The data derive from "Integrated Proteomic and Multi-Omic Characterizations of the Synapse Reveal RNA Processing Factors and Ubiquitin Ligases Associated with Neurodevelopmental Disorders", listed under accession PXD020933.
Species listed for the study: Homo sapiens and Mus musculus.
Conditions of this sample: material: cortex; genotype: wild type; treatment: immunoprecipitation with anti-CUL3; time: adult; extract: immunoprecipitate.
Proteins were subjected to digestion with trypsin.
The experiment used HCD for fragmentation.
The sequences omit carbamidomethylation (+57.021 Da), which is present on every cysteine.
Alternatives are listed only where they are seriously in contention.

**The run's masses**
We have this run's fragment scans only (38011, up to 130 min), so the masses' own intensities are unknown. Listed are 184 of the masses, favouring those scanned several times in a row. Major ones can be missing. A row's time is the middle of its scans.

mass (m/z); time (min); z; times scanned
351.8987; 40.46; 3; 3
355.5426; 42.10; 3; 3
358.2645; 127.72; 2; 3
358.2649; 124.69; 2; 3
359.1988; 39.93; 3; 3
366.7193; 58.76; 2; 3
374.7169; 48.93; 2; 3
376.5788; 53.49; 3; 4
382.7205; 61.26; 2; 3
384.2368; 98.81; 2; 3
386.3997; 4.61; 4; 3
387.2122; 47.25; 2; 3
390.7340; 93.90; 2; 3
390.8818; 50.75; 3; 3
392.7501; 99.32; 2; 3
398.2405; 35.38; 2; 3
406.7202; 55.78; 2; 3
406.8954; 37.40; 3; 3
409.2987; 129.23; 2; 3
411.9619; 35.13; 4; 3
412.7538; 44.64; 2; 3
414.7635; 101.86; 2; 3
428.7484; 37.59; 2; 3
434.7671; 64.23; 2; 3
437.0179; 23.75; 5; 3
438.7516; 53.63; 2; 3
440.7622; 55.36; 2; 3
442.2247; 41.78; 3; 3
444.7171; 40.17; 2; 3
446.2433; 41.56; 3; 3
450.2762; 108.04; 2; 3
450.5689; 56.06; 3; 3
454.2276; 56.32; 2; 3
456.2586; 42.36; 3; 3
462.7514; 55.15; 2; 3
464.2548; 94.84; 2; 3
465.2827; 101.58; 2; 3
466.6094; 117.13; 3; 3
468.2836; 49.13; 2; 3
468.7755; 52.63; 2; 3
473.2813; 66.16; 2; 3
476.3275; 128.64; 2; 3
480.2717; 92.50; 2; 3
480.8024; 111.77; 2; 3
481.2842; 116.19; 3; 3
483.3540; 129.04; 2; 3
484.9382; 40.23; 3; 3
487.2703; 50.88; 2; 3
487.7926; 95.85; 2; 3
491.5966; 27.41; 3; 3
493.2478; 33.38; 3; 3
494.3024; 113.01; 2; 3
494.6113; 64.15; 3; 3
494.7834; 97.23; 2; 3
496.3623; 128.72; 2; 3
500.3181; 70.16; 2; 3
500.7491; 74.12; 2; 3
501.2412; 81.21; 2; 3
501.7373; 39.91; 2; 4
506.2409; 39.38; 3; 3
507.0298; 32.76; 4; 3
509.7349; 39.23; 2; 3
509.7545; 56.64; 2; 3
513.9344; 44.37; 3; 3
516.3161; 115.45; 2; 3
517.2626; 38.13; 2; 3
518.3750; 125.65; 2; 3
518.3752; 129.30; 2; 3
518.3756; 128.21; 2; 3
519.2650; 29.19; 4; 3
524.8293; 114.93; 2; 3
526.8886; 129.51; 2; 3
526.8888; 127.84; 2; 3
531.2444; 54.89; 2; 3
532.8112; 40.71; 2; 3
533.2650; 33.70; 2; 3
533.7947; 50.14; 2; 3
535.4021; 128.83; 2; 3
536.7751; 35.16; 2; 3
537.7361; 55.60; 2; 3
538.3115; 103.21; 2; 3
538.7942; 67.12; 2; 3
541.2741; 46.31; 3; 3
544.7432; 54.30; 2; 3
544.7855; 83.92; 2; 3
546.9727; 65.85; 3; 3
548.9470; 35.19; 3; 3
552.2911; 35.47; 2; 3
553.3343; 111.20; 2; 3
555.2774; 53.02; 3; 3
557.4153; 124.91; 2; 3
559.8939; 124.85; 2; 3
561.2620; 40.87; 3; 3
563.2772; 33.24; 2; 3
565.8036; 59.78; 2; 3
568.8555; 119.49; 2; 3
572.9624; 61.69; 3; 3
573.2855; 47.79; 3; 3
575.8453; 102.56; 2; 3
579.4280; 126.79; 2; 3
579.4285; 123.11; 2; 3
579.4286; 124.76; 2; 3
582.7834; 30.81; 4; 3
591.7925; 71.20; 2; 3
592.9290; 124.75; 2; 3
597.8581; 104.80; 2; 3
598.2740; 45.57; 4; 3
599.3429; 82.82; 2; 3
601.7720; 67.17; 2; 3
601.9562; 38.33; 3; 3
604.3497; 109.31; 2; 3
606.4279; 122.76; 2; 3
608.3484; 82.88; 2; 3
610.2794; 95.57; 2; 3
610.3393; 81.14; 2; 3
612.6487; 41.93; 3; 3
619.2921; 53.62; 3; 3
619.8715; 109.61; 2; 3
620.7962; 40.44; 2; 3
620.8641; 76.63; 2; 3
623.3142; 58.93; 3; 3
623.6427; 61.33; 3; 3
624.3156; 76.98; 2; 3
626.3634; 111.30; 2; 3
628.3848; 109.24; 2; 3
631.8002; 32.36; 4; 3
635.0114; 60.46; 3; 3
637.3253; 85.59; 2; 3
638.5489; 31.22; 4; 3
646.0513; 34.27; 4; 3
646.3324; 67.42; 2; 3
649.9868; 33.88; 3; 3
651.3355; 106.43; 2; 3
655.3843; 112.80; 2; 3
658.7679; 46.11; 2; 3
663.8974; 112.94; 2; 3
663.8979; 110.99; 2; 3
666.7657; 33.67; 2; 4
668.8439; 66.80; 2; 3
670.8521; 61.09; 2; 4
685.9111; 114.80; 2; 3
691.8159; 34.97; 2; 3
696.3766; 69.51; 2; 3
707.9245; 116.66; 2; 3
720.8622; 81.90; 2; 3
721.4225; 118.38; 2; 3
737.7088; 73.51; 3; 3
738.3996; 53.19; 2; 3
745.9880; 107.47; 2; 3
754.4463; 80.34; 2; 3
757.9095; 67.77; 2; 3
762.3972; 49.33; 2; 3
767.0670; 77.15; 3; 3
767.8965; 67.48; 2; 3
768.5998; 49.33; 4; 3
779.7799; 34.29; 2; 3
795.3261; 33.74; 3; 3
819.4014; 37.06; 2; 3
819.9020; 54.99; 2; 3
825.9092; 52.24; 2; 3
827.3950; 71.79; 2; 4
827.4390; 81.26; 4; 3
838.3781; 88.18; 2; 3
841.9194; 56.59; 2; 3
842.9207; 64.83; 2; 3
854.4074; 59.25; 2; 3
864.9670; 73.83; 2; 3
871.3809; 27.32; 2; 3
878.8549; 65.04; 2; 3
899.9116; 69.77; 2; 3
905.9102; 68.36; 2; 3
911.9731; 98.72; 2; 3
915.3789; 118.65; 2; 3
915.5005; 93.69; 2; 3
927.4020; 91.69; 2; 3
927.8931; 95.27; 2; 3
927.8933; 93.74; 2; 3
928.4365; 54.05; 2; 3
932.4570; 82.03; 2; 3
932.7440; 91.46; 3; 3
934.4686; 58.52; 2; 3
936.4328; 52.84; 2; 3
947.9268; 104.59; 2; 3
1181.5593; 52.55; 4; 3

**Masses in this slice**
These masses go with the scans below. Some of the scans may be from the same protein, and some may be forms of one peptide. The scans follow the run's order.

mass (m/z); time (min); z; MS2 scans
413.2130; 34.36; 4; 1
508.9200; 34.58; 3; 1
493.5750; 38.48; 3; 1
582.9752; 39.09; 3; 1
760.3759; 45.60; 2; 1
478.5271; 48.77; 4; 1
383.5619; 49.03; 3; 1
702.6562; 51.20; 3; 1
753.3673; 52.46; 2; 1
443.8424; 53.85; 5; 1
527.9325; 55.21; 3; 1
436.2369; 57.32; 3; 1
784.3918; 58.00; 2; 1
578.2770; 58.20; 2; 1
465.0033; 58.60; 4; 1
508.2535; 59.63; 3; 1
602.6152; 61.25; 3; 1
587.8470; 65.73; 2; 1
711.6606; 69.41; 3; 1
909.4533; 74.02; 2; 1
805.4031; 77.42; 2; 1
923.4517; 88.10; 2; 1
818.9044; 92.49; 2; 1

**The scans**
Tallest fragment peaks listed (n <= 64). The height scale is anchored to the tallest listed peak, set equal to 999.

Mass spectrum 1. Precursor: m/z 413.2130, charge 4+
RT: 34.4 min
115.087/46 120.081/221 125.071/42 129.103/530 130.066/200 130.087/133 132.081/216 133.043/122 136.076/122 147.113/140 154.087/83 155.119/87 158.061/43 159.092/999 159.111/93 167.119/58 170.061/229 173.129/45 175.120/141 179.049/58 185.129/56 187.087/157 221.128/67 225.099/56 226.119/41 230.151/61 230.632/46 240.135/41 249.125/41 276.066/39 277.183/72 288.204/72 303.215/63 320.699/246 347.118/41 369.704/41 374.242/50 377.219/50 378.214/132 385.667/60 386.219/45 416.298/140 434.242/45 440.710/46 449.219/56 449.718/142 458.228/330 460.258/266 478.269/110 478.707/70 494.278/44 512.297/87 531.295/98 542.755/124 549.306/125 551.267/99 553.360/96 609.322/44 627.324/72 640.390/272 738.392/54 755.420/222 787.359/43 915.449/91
What each peak is: 120.081: imm(F), 129.103: y1-H2O, 130.087: y1-NH3, 133.043: imm(C(cam)), 147.113: y1, 159.092: imm(W), 221.128: int(TF-CO), 225.099: int(SH), 230.151: b2, 230.632: b4-H2O^2, 249.125: int(TF), 276.066: int(CN[Deamidated]), 277.183: y4^2, 303.215: y2, 320.699: y5^2, 347.118: int(WC), 369.704: y6-NH3^2, 377.219: b3, 378.214: y6^2, 416.298: y3, 449.219: y7-H2O^2, 449.718: y7-NH3^2, 458.228: y7^2, 460.258: b4-H2O, 478.269: b4, 531.295: b5-H2O, 542.755: y8-NH3^2, 549.306: b5, 551.267: y8^2, 553.360: y4, 640.390: y5, 738.392: y6-NH3, 755.420: y6, 915.449: y7
Assignment: KTFTAWCN[Deamidated]SHLRK
ID confidence: 0.99
Other possibilities: n/a

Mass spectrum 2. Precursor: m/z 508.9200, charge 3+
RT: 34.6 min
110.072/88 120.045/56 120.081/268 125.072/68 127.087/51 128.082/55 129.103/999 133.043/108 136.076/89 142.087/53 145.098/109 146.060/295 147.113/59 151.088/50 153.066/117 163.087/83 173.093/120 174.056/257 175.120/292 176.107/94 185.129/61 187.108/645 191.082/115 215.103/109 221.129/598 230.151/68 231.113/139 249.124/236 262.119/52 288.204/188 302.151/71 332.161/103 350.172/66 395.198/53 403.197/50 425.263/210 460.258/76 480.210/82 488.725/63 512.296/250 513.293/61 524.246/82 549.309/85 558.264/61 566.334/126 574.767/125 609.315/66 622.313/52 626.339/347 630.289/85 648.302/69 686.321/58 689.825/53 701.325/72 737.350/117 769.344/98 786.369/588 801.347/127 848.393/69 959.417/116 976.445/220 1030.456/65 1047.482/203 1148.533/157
Against scan 1, this peptide measures about 125.08 Da lighter. Recurring here: scan 1's b2 and b5. Moved by the same mass, divided by the ion's charge: that scan's y8^2 to 488.725 (y7^2 here).
What each peak is: 110.072: imm(H), 120.081: imm(F), 133.043: imm(C(cam)), 175.120: y1, 230.151: b2, 288.204: y2, 332.161: int(TFT-H2O), 350.172: int(TFT), 425.263: y3, 460.258: b4-H2O, 480.210: y7-NH3^2, 488.725: y7^2, 512.296: y4, 524.246: y8^2, 549.309: b5, 574.767: y9^2, 609.315: y5-NH3, 626.339: y5, 648.302: y10^2, 689.825: y11-H2O^2, 769.344: y6-NH3, 786.369: y6, 959.417: y7-NH3, 976.445: y7, 1030.456: y8-NH3, 1047.482: y8, 1148.533: y9
Assignment: KTFTAW[Trp->Kynurenin]CNSHLR
ID confidence: 0.90
Other possibilities: n/a

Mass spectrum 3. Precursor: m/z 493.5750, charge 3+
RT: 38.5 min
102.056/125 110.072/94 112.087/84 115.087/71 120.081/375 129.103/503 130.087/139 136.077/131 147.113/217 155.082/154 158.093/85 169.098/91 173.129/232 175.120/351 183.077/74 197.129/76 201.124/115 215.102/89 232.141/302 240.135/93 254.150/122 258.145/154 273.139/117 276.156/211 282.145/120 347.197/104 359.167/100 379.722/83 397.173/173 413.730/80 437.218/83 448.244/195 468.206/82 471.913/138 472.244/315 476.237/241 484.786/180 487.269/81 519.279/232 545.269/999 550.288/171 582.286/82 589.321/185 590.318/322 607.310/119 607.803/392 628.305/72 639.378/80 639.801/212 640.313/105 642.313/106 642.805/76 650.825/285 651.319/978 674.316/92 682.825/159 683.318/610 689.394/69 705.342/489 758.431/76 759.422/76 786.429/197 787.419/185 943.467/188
What each peak is: 102.056: imm(E), 112.087: imm(R-NH3), 120.081: imm(F), 158.093: y1-NH3, 173.129: a2, 175.120: y1, 201.124: b2, 232.141: y2, 273.139: y5^2, 359.167: int(SN[Deamidated]R), 472.244: parent-CH4SO^3, 545.269: y5, 550.288: y10-CH4SO^2, 582.286: y10^2, 607.803: y11-CH4SO^2, 628.305: y6-CH4SO, 639.801: y11^2, 651.319: y12-CH4SO^2, 674.316: y12-H2O^2, 683.318: y12^2, 759.422: a7, 787.419: b7, 943.467: y9-CH4SO
Assignment: LSN[Deamidated]RPAFM[Oxidation]PSEGR
ID confidence: 0.98
Other possibilities: n/a

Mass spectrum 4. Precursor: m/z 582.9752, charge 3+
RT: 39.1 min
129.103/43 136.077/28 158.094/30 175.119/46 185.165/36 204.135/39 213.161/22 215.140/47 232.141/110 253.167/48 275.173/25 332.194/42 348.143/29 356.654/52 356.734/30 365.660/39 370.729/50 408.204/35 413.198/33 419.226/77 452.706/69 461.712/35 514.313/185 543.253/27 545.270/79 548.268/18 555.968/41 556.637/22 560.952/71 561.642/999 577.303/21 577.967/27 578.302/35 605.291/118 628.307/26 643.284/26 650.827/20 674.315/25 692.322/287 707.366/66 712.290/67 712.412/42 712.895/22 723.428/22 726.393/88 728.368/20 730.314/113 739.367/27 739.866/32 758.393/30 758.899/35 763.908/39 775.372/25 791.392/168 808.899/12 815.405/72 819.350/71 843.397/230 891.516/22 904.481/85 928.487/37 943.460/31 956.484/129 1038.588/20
Relative to scan 3, the neutral mass is about 268.20 Da heavier. The peaks in common include scan 3's y1, y2 and y5.
What each peak is: 158.094: y1-NH3, 175.119: y1, 232.141: y2, 253.167: b2-NH3, 370.729: b6^2, 545.270: y5, 561.642: parent-CH4SO^3, 577.303: parent-NH3^3, 628.307: y6-CH4SO, 674.315: y12-NH3^2, 707.366: y13-CH4SO^2, 723.428: b6-NH3, 739.367: y13^2, 739.866: y13^2 13C, 758.393: b13^2, 758.899: b13^2 13C, 775.372: y7-CH4SO, 808.899: y14-NH3^2, 891.516: b8-NH3, 943.460: y9-CH4SO, 1038.588: b9-NH3
Assignment: LRLSNRPAFM[Oxidation]PSEGR
ID confidence: 0.90
Other possibilities: n/a
Probably co-isolated: DERNQSIIVSGESGAGK [z=3] - 204.135: y2, 275.173: y3, 332.194: y4, 419.226: y5, 548.268: y6, 605.291: y7, 643.284: b5, 692.322: y8, 730.314: b6, 791.392: y9, 843.397: b7, 904.481: y10, 956.484: b8

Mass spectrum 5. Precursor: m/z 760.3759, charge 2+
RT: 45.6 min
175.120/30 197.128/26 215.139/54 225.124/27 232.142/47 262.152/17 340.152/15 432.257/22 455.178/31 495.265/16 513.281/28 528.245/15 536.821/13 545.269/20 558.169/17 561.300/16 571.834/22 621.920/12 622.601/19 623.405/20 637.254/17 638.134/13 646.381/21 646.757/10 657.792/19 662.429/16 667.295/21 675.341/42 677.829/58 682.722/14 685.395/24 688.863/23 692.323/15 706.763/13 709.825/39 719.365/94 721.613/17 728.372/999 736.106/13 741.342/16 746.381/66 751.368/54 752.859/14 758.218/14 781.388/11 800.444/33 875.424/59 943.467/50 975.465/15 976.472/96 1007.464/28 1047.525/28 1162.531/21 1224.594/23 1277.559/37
What each peak is: 175.120: y1, 215.139: a2, 225.124: b2-H2O, 232.142: y2, 340.152: b3-NH3, 495.265: b4-H2O, 513.281: b4, 528.245: y5-NH3, 545.269: y5, 728.372: parent-CH4SO^2, 751.368: parent-H2O^2, 943.467: y9-CH4SO, 975.465: b8, 1007.464: y9
Assignment: [Acetyl]-LSNRPAFM[Oxidation]PSEGR
ID confidence: 0.35
Other possibilities: other - 0.65

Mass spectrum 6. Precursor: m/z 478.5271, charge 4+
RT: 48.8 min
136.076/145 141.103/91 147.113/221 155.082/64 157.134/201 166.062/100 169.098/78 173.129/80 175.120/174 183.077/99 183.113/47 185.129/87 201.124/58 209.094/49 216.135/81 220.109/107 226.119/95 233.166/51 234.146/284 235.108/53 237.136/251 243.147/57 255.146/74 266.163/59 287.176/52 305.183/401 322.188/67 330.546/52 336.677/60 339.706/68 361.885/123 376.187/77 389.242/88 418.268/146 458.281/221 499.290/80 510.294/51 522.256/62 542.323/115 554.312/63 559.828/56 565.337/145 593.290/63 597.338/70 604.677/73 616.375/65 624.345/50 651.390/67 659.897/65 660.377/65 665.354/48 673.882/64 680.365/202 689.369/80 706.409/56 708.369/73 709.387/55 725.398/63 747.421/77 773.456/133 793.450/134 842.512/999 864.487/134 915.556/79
What each peak is: 147.113: y1, 201.124: y4-NH3^2, 216.135: y2-H2O, 234.146: y2, 237.136: b2, 287.176: y3-H2O, 305.183: y3, 376.187: int(LDF), 418.268: y4, 559.828: b10^2, 565.337: y5, 604.677: y16^3, 616.375: b11^2, 660.377: y12^2, 673.882: b12^2, 680.365: y6, 689.369: b6-NH3, 706.409: b6, 747.421: b13^2, 793.450: y7, 864.487: y8
Assignment: VHKINNVNKALDFIASK
ID confidence: 0.99
Other possibilities: n/a

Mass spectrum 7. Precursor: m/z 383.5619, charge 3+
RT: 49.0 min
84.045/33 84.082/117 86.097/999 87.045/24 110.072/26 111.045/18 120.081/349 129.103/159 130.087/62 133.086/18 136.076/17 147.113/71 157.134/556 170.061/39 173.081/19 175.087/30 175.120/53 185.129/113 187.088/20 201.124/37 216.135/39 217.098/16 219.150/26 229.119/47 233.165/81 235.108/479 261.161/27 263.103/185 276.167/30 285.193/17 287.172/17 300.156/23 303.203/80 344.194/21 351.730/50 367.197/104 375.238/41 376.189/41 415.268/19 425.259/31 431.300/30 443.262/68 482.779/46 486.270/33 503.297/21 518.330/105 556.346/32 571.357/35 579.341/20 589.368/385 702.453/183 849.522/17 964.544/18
What each peak is: 84.082: imm(K-NH3), 86.097: imm(L/I), 120.081: imm(F), 129.103: y1-H2O, 130.087: y1-NH3, 147.113: y1, 157.134: a2, 185.129: b2, 201.124: int(LD-CO), 216.135: int(SK), 229.119: int(LD), 233.165: int(FI-CO), 235.108: int(DF-CO), 261.161: int(FI), 263.103: int(DF), 285.193: y3-H2O, 287.172: int(ASK), 300.156: b3, 303.203: y3, 344.194: int(ASKG), 351.730: y7^2, 376.189: int(LDF), 431.300: y4, 482.779: y9^2, 518.330: y5, 571.357: y6-H2O, 589.368: y6, 702.453: y7, 849.522: y8, 964.544: y9
Assignment: ALDFIASKGVK
ID confidence: 0.99
Other possibilities: n/a

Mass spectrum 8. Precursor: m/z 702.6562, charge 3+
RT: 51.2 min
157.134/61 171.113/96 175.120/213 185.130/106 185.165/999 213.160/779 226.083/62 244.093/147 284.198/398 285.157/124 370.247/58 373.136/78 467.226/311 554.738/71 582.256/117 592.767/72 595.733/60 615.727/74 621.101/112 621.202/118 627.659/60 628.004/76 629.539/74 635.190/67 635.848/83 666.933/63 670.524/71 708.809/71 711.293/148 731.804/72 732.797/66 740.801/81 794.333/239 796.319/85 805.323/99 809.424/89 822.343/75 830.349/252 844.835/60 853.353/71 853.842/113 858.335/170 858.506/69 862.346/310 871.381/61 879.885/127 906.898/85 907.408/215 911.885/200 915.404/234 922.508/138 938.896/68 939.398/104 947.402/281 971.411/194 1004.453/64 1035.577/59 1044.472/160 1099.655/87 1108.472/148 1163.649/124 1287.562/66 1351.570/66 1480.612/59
What each peak is: 157.134: int(LA-CO), 171.113: int(AV), 175.120: y1, 185.130: int(LA), 185.165: a2, 213.160: b2, 244.093: int(NQ[Deamidated]), 284.198: b3, 285.157: int(AVN), 373.136: int(NQ[Deamidated]E), 467.226: y3, 554.738: y8^2, 582.256: y4, 708.809: y11-CH4SO^2, 711.293: y5, 731.804: y11-H2O^2, 740.801: y11^2, 794.333: y6-CH4SO, 796.319: y12-H2O^2, 805.323: y12^2, 830.349: y13-CH4SO^2, 853.353: y13-H2O^2, 853.842: y13-NH3^2, 858.335: y6, 862.346: y13^2, 879.885: y14-CH4SO^2, 911.885: y14^2, 915.404: y15-CH4SO^2, 938.896: y15-NH3^2, 939.398: y15-NH3^2 13C, 947.402: y15^2, 971.411: y7, 1044.472: y8-CH4SO, 1108.472: y8, 1287.562: y10-CH4SO, 1351.570: y10, 1480.612: y11
Assignment: VLAVNQ[Deamidated]ENEHLM[Oxidation]EDYER
ID confidence: 0.85
Other possibilities: VLAVN[Deamidated]QENEHLM[Oxidation]EDYER - 0.15
Too few site-determining ions to place the modification firmly.

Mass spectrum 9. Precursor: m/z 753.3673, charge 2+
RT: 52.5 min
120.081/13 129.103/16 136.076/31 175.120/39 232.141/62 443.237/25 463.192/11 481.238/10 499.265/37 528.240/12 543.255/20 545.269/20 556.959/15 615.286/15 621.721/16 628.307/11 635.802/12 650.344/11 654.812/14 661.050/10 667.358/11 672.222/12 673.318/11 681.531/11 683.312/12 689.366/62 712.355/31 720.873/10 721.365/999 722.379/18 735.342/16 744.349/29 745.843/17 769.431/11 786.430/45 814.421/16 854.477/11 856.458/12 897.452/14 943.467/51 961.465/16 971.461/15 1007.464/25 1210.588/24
Against scan 3, the neutral mass is about 27.02 Da heavier. Recurring here: that scan's y1, y2 and y5. Moved by the same mass: that scan's b7 to 814.421.
What each peak is: 120.081: imm(F), 175.120: y1, 232.141: y2, 481.238: b8^2, 499.265: b4, 528.240: y5-NH3, 545.269: y5, 628.307: y6-CH4SO, 667.358: b6, 721.365: parent-CH4SO^2, 744.349: parent-H2O^2, 786.430: a7, 814.421: b7, 943.467: y9-CH4SO, 961.465: b8, 1007.464: y9, 1210.588: b11-CH4SO
Assignment: [Formyl]-LSNRPAFM[Oxidation]PSEGR
ID confidence: 0.70
Other possibilities: LS[Formyl]NRPAFM[Oxidation]PSEGR - 0.15; other - 0.15
Too few site-determining ions to place the modification firmly.

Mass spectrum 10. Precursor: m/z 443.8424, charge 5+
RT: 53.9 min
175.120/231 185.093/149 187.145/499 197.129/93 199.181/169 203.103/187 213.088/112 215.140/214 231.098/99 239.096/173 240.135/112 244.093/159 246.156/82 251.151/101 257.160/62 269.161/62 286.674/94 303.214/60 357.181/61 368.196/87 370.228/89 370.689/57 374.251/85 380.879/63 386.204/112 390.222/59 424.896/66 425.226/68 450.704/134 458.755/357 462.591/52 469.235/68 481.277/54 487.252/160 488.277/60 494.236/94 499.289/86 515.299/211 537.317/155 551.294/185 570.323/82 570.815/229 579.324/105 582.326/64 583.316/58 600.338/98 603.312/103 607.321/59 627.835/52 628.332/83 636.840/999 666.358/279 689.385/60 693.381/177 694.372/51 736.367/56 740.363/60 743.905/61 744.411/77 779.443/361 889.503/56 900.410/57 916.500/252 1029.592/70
What each peak is: 175.120: y1, 187.145: int(TI-CO), 197.129: int(TI-H2O), 203.103: a2, 213.088: b2-H2O, 215.140: int(TI), 231.098: b2, 244.093: int(DQ), 251.151: int(LH), 257.160: int(KQ), 269.161: y4^2, 303.214: y2, 368.196: int(EKQ-H2O), 374.251: y3, 386.204: int(EKQ), 390.222: y6^2, 424.896: y10^3, 425.226: y10^3 13C, 458.755: y7^2, 462.591: y11^3, 487.252: b4, 494.236: int(DQLH), 499.289: int(EKQL), 515.299: y8^2, 537.317: y4, 570.323: y9-H2O^2, 570.815: y9-NH3^2, 579.324: y9^2, 582.326: b5-H2O, 583.316: b5-NH3, 600.338: b5, 627.835: y10-H2O^2, 628.332: y10-NH3^2, 636.840: y10^2, 666.358: y5, 693.381: y11^2, 743.905: y12^2, 744.411: y12^2 13C, 779.443: y6, 916.500: y7, 1029.592: y8
Assignment: TEKQLETIDQLHLEYAKR
ID confidence: 0.99
Other possibilities: n/a

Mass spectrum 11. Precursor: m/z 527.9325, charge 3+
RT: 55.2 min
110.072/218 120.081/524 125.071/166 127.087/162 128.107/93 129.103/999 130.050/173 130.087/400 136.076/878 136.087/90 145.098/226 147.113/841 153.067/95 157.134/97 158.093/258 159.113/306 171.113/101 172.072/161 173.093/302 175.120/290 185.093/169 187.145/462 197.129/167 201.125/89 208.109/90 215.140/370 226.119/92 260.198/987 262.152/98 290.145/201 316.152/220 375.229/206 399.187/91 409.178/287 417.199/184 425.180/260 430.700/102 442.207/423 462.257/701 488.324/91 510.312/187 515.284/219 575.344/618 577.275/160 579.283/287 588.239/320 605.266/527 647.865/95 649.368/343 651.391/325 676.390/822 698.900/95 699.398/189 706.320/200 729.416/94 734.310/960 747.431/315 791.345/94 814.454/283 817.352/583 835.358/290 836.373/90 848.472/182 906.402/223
What each peak is: 129.103: y1-H2O, 130.087: y1-NH3, 136.076: imm(Y), 145.098: int(TA-CO), 147.113: y1, 173.093: int(TA), 187.145: int(TL-CO), 197.129: int(TL-H2O), 201.125: int(LS), 215.140: int(TL), 260.198: y2, 316.152: int(LSD), 375.229: y3, 409.178: b6-H2O^2, 417.199: int(TLSD), 425.180: b3-NH3, 442.207: b3, 462.257: y4, 575.344: y5, 577.275: a4, 588.239: b4-NH3, 605.266: b4, 676.390: y6, 706.320: a5, 729.416: y7-H2O, 734.310: b5, 747.431: y7, 817.352: b6-H2O, 835.358: b6, 848.472: y8, 906.402: b7
Assignment: [Acetyl]-QRDYETATLSDIK
ID confidence: 0.90
Other possibilities: n/a

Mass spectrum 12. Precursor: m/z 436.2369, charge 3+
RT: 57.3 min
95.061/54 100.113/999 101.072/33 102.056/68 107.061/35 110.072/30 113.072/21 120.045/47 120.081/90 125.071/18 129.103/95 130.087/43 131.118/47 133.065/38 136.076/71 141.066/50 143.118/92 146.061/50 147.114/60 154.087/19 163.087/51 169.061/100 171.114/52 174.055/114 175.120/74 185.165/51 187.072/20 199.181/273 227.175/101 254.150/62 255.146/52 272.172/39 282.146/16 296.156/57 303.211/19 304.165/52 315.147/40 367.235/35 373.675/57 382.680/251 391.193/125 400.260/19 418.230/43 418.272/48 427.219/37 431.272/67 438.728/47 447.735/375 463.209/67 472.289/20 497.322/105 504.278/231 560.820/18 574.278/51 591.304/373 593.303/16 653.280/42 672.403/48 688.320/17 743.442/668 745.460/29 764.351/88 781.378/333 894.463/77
What each peak is: 101.072: imm(Q), 102.056: a1, 129.103: y1-H2O, 130.087: y1-NH3, 147.114: y1, 169.061: b2-H2O, 187.072: b2, 282.146: b3-H2O, 296.156: y4^2, 303.211: y2, 382.680: y5-NH3^2, 391.193: y5^2, 431.272: y3, 447.735: y6^2, 504.278: y7^2, 560.820: y8^2, 574.278: y4-NH3, 591.304: y4, 764.351: y5-NH3, 781.378: y5, 894.463: y6
Assignment: EGLLLW[Trp->Kynurenin]CQRK
ID confidence: 0.90
Other possibilities: n/a

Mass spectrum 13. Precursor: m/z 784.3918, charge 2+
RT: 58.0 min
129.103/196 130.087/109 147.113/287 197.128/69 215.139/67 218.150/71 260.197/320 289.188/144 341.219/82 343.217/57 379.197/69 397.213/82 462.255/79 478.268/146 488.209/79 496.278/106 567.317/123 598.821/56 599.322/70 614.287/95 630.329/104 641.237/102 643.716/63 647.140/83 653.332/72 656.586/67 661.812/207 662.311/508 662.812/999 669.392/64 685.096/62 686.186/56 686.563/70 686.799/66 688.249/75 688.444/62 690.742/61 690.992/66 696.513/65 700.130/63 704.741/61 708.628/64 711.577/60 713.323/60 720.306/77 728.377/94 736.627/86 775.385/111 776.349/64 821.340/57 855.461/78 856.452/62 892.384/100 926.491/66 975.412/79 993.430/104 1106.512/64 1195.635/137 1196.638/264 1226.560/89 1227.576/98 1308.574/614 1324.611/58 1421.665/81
Compared with scan 11, this peptide measures about 14.01 Da lighter. Recurring here: scan 11's y1, y2 and y4. Shifted by that mass: scan 11's b5 to 720.306, b6 to 821.340, b7 to 892.384.
What each peak is: 129.103: y1-H2O, 130.087: y1-NH3, 147.113: y1, 260.197: y2, 462.255: y4, 488.209: b8-H2O^2, 720.306: b5, 775.385: parent-H2O^2, 821.340: b6, 892.384: b7, 975.412: b8-H2O, 993.430: b8, 1106.512: b9, 1308.574: b11, 1421.665: b12
Assignment: [Formyl]-QRDYETATLSDIK
ID confidence: 0.80
Other possibilities: other - 0.20

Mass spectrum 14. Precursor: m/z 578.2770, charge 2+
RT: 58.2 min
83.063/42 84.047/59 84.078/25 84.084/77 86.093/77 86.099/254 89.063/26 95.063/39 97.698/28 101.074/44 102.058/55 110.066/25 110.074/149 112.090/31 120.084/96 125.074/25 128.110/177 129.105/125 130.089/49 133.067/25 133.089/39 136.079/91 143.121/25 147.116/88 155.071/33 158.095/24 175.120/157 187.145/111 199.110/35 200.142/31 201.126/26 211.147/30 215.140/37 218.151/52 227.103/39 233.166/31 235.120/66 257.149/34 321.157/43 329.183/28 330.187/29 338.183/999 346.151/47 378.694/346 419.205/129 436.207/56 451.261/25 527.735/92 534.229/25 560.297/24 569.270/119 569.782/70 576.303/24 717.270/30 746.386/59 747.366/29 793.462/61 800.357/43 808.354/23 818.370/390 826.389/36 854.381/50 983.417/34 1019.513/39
What each peak is: 136.079: imm(Y), 158.095: y1-NH3, 175.120: y1, 257.149: a2, 321.157: y2-NH3, 338.183: y2, 378.694: y5^2, 419.205: int(DFR), 436.207: y6^2, 534.229: int(DFRD), 569.270: parent-H2O^2, 800.357: b6-H2O, 818.370: b6, 854.381: y6-NH3, 983.417: y7-NH3
Assignment: [Acetyl]-LEDFRDYR
ID confidence: 0.85
Other possibilities: other - 0.15

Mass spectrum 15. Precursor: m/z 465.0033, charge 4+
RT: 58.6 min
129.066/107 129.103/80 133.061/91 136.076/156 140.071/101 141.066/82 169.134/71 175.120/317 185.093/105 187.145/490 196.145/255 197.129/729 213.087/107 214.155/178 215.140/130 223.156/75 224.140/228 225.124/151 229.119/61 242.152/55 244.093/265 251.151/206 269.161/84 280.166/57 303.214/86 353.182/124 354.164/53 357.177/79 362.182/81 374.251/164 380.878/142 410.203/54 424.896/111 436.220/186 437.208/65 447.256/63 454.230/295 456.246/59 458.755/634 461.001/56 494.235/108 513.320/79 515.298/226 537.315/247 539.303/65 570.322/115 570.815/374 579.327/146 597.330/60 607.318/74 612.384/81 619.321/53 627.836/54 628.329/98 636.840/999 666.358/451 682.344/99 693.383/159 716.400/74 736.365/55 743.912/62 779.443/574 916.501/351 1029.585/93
Against scan 10, this peptide measures about 358.19 Da lighter. The peaks in common include scan 10's y7^2, y8, y8^2, y9^2, y10^2, y10^3, y11^2 and y12^2. Shifted by that mass: that scan's b5 to 242.152 (b2 here).
What each peak is: 136.076: imm(Y), 175.120: y1, 187.145: int(TI-CO), 197.129: int(TI-H2O), 214.155: a2, 215.140: int(TI), 223.156: int(LH-CO), 224.140: b2-H2O, 225.124: b2-NH3, 229.119: int(ID), 242.152: b2, 244.093: int(DQ), 251.151: int(LH), 269.161: y4^2, 303.214: y2, 353.182: b3-H2O, 354.164: b3-NH3, 357.177: int(IDQ), 374.251: y3, 424.896: y10^3, 454.230: b4-H2O, 458.755: y7^2, 494.235: int(DQLH), 515.298: y8^2, 537.315: y4, 570.322: y9-H2O^2, 570.815: y9-NH3^2, 579.327: y9^2, 627.836: y10-H2O^2, 628.329: y10-NH3^2, 636.840: y10^2, 666.358: y5, 682.344: b6-H2O, 693.383: y11^2, 743.912: y12^2, 779.443: y6, 916.501: y7, 1029.585: y8
Assignment: QLETIDQLHLEYAKR
ID confidence: 0.99
Other possibilities: n/a

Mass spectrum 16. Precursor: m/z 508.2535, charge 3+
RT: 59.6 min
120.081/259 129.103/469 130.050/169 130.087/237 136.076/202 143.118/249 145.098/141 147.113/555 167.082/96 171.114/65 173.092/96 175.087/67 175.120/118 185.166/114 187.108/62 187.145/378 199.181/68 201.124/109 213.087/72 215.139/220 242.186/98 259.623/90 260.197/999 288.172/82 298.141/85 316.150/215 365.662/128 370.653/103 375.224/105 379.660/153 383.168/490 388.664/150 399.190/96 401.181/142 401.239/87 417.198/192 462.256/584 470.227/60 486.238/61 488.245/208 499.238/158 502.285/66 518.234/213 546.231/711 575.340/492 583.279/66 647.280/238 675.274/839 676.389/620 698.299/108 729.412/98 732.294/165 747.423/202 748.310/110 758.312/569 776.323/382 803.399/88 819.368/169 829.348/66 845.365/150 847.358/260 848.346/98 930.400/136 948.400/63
Relative to scan 11, the neutral mass is about 59.04 Da lighter. The peaks in common include scan 11's y1, y2, y3, y4, y5, y6 and y7. Moved by the same mass: that scan's b3 to 383.168, b4 to 546.231, b5 to 675.274, b6 to 776.323, b7 to 847.358.
What each peak is: 129.103: y1-H2O, 130.087: y1-NH3, 136.076: imm(Y), 145.098: int(TA-CO), 147.113: y1, 173.092: int(TA), 187.145: int(TL-CO), 201.124: int(LS), 215.139: int(TL), 242.186: y2-H2O, 260.197: y2, 288.172: y5^2, 298.141: int(LSD-H2O), 316.150: int(LSD), 375.224: y3, 379.660: b6-H2O^2, 383.168: b3, 388.664: b6^2, 417.198: int(TLSD), 462.256: y4, 518.234: a4, 546.231: b4, 575.340: y5, 647.280: a5, 675.274: b5, 676.389: y6, 729.412: y7-H2O, 747.423: y7, 758.312: b6-H2O, 776.323: b6, 819.368: a7, 829.348: b7-H2O, 847.358: b7, 930.400: b8-H2O, 948.400: b8
Assignment: [Gln->pyro-Glu]-QRDYETATLSDIK
ID confidence: 0.99
Other possibilities: n/a

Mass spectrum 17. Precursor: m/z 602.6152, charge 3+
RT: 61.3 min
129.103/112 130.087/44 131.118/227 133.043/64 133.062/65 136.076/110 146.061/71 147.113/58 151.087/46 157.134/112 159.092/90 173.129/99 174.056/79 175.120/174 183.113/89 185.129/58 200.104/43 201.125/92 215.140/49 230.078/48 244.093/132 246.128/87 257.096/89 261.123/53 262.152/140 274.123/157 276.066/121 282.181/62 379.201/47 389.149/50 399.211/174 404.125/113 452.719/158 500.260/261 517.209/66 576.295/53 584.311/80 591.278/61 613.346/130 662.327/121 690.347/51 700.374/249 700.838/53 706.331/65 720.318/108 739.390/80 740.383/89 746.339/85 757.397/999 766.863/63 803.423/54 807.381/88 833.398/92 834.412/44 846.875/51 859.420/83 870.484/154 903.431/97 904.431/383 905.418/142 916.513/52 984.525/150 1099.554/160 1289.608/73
What each peak is: 133.043: imm(C(cam)), 159.092: imm(W), 173.129: int(SL-CO), 175.120: y1, 183.113: int(SL-H2O), 201.125: int(SL), 215.140: int(LT), 230.078: int(DN), 244.093: int(DQ), 246.128: a2, 262.152: y2, 274.123: b2, 276.066: int(CD), 379.201: y7^2, 389.149: b3, 399.211: y3, 404.125: int(CDQ), 500.260: y4, 517.209: b4, 613.346: y5, 700.374: y6, 700.838: y12-NH3^2, 739.390: y7-H2O, 757.397: y7, 766.863: y13^2, 846.875: y14^2, 870.484: y8, 984.525: y9, 1099.554: y10
Assignment: ICDQW[Trp->Kynurenin]DNLGSLTHSR
ID confidence: 0.90
Other possibilities: n/a

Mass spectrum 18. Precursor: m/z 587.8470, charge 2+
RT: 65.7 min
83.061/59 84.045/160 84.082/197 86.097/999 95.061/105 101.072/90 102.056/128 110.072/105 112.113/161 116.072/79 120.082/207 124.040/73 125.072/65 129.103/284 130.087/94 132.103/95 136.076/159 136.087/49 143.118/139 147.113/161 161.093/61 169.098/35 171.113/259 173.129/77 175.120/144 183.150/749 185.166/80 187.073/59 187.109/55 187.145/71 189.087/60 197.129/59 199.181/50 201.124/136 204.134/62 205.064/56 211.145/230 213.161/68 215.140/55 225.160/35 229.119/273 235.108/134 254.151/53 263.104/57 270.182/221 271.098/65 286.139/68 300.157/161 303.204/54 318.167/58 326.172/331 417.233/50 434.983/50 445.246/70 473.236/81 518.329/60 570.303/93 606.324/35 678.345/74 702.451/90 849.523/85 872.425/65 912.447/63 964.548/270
Against scan 7, the neutral mass is about 26.02 Da heavier. Recurring here: scan 7's y1, y3, y5, y7, y8 and y9. Shifted by that mass: scan 7's b2 to 211.145, b3 to 326.172.
What each peak is: 84.082: imm(K-NH3), 86.097: imm(L/I), 120.082: imm(F), 129.103: y1-H2O, 130.087: y1-NH3, 147.113: y1, 183.150: a2, 201.124: int(LD-CO), 211.145: b2, 229.119: int(LD), 235.108: int(DF-CO), 263.104: int(DF), 303.204: y3, 326.172: b3, 445.246: a4, 473.236: b4, 518.329: y5, 702.451: y7, 849.523: y8, 964.548: y9
Assignment: [Delta:H(2)C(2)]-ALDFIASKGVK
ID confidence: 0.80
Other possibilities: other - 0.20

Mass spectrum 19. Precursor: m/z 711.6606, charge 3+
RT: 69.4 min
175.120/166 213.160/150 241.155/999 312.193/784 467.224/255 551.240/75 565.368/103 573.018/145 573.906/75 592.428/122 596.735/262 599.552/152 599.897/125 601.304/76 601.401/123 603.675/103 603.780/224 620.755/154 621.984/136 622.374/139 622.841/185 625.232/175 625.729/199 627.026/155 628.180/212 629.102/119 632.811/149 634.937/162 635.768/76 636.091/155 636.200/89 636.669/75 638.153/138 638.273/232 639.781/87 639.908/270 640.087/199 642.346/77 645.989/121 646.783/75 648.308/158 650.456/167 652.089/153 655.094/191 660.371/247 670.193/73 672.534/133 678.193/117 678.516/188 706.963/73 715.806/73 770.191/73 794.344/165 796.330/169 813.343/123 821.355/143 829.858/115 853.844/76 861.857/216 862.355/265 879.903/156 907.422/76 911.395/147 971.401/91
What each peak is: 175.120: y1, 213.160: a2, 241.155: b2, 312.193: b3, 467.224: y3, 796.330: y12-NH3^2, 829.858: y13-CH4SO^2, 861.857: y13^2, 862.355: y13^2 13C, 907.422: y7-CH4SO, 911.395: y14^2, 971.401: y7
Assignment: [Formyl]-VLAVNQENEHLM[Oxidation]EDYER
ID confidence: 0.40
Other possibilities: other - 0.60

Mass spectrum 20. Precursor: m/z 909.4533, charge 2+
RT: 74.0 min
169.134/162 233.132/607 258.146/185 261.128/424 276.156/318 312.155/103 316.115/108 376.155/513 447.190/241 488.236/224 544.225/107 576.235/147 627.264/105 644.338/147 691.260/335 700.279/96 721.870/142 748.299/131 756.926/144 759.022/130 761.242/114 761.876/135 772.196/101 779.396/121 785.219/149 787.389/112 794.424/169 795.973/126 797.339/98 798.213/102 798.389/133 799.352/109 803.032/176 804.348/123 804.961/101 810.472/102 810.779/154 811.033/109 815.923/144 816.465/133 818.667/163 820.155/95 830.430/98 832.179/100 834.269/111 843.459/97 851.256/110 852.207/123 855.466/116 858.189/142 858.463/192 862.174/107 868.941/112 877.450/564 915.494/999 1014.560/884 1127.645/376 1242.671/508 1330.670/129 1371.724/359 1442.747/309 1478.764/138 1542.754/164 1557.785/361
What each peak is: 233.132: a2, 258.146: y2-H2O, 261.128: b2, 276.156: y2, 312.155: b3-CH4SO, 316.115: int(DAE), 376.155: b3, 447.190: b4, 488.236: y4, 576.235: b5, 627.264: b6-CH4SO, 644.338: y5, 691.260: b6, 721.870: y13^2, 779.396: y14^2, 804.348: b7, 858.463: y7, 877.450: parent-CH4SO^2, 915.494: y8, 1014.560: y9, 1127.645: y10, 1242.671: y11, 1330.670: b12, 1371.724: y12, 1442.747: y13, 1542.754: b14, 1557.785: y14
Assignment: M[Oxidation]LDAEDIVGTLRPDEK
ID confidence: 0.99
Other possibilities: n/a

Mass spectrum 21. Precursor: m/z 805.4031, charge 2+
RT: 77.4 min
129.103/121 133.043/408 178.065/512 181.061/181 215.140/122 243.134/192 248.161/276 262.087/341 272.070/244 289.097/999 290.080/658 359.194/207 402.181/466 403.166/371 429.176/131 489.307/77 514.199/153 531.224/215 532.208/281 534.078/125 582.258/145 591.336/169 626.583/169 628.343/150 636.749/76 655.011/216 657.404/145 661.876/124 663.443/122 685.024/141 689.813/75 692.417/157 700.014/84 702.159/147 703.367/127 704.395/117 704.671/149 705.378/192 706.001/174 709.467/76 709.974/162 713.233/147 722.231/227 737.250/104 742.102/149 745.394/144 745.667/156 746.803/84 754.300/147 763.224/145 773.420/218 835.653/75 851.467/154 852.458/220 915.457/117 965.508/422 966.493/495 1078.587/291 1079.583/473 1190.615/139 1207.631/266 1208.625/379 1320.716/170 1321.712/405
What each peak is: 129.103: y1-H2O, 133.043: a1, 248.161: y2, 272.070: b2-NH3, 289.097: b2, 359.194: y3-NH3, 402.181: b3, 489.307: y4, 514.199: b4-NH3, 531.224: b4, 704.395: y6, 851.467: y7, 966.493: y8, 1079.583: y9, 1190.615: y10-H2O, 1208.625: y10, 1321.712: y11
Assignment: CQLEIN[Deamidated]FNTLQTK
ID confidence: 0.65
Other possibilities: CQLEINFNTLQ[Deamidated]TK - 0.15; CQLEINFN[Deamidated]TLQTK - 0.10
Too few site-determining ions to place the modification firmly.

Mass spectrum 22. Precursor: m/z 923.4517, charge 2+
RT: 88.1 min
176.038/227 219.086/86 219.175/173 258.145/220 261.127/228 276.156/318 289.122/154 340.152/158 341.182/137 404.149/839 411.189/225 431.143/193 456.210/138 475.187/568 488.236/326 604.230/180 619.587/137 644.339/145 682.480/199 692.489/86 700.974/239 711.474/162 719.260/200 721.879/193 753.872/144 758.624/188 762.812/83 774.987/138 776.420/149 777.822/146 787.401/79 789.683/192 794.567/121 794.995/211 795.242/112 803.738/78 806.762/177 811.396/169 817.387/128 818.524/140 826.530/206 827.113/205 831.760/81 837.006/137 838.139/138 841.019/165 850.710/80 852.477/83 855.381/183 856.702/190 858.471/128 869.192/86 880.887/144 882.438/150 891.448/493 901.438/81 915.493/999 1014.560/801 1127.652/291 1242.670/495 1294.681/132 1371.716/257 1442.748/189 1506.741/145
Compared with scan 20, this peptide measures about 28.00 Da heavier. Shared peaks include that scan's y7, y8, y9, y10, y11, y12, y13 and y13^2. Shifted by that mass: scan 20's b2 to 289.122, b3 to 404.149, b4 to 475.187, b5 to 604.230, b6 to 719.260.
What each peak is: 176.038: b1, 258.145: y2-H2O, 261.127: a2, 276.156: y2, 289.122: b2, 340.152: b3-CH4SO, 404.149: b3, 411.189: b4-CH4SO, 431.143: int(DAED), 475.187: b4, 488.236: y4, 604.230: b5, 644.339: y5, 719.260: b6, 721.879: y13^2, 858.471: y7, 891.448: parent-CH4SO^2, 915.493: y8, 1014.560: y9, 1127.652: y10, 1242.670: y11, 1371.716: y12, 1442.748: y13, 1506.741: b14-CH4SO
Assignment: [Formyl]-M[Oxidation]LDAEDIVGTLRPDEK
ID confidence: 0.90
Other possibilities: n/a

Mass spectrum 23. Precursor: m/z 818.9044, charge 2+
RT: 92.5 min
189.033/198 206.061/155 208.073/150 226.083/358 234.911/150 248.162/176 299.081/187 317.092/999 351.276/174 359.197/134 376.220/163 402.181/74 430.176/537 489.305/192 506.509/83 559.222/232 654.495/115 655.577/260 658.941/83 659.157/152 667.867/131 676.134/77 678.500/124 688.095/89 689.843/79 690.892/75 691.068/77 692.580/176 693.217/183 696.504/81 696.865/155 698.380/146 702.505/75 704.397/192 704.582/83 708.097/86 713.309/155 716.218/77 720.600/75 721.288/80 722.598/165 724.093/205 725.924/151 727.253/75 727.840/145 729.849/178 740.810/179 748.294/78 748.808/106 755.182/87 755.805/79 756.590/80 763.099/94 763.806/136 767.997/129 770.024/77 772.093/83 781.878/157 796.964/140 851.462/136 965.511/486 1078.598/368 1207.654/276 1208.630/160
What each peak is: 189.033: b1, 248.162: y2, 299.081: b2-H2O, 317.092: b2, 359.197: y3-NH3, 376.220: y3, 402.181: a3, 430.176: b3, 489.305: y4, 559.222: b4, 704.397: y6, 851.462: y7, 965.511: y8, 1078.598: y9
Assignment: [Formyl]-CQLEINFNTLQTK
ID confidence: 0.90
Other possibilities: n/a

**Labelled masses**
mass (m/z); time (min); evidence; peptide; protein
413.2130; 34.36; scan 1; KTFTAWCN[Deamidated]SHLRK; Actn4 (or a close relative)
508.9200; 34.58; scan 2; KTFTAW[Trp->Kynurenin]CNSHLR; Actn4 (or a close relative)
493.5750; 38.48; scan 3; LSN[Deamidated]RPAFM[Oxidation]PSEGR; Actn4 (or a close relative)
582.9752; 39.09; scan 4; LRLSNRPAFM[Oxidation]PSEGR; Actn4 (or a close relative)
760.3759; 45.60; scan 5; [Acetyl]-LSNRPAFM[Oxidation]PSEGR (only a guess); Actn4 (or a close relative), if the peptide is right
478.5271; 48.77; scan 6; VHKINNVNKALDFIASK; Actn4
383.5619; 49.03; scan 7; ALDFIASKGVK; Actn4 (or a close relative)
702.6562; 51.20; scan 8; VLAVNQ[Deamidated]ENEHLM[Oxidation]EDYER (site uncertain); Actn4
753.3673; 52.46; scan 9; [Formyl]-LSNRPAFM[Oxidation]PSEGR (site uncertain); Actn4 (or a close relative)
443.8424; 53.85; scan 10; TEKQLETIDQLHLEYAKR; Actn4
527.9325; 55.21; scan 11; [Acetyl]-QRDYETATLSDIK; Actn4
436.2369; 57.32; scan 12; EGLLLW[Trp->Kynurenin]CQRK; Actn4 (or a close relative)
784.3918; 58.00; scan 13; [Formyl]-QRDYETATLSDIK (uncertain); Actn4, if the peptide is right
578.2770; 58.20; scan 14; [Acetyl]-LEDFRDYR; Actn4 (or a close relative)
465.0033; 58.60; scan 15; QLETIDQLHLEYAKR; Actn4
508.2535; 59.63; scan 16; [Gln->pyro-Glu]-QRDYETATLSDIK; Actn4
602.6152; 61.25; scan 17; ICDQW[Trp->Kynurenin]DNLGSLTHSR; Actn4
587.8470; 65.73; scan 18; [Delta:H(2)C(2)]-ALDFIASKGVK (uncertain); Actn4 (or a close relative), if the peptide is right
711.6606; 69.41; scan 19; [Formyl]-VLAVNQENEHLM[Oxidation]EDYER (only a guess); Actn4, if the peptide is right
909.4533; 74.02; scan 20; M[Oxidation]LDAEDIVGTLRPDEK; a variant or close relative of Actn4
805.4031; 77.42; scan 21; CQLEIN[Deamidated]FNTLQTK (site uncertain); Actn4 (or a close relative)
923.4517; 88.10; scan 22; [Formyl]-M[Oxidation]LDAEDIVGTLRPDEK; a variant or close relative of Actn4
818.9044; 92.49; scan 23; [Formyl]-CQLEINFNTLQTK; Actn4 (or a close relative)

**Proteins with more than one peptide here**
- Scans 1, 2, 3, 4, 6, 7, 8, 9, 10, 11, 12, 14, 15, 16, 17, 20, 21, 22 and 23: 15 peptides of Alpha-actinin-4 (Actn4, P57780) or of its close relatives. Scans 5, 13, 18 and 19 may belong here too.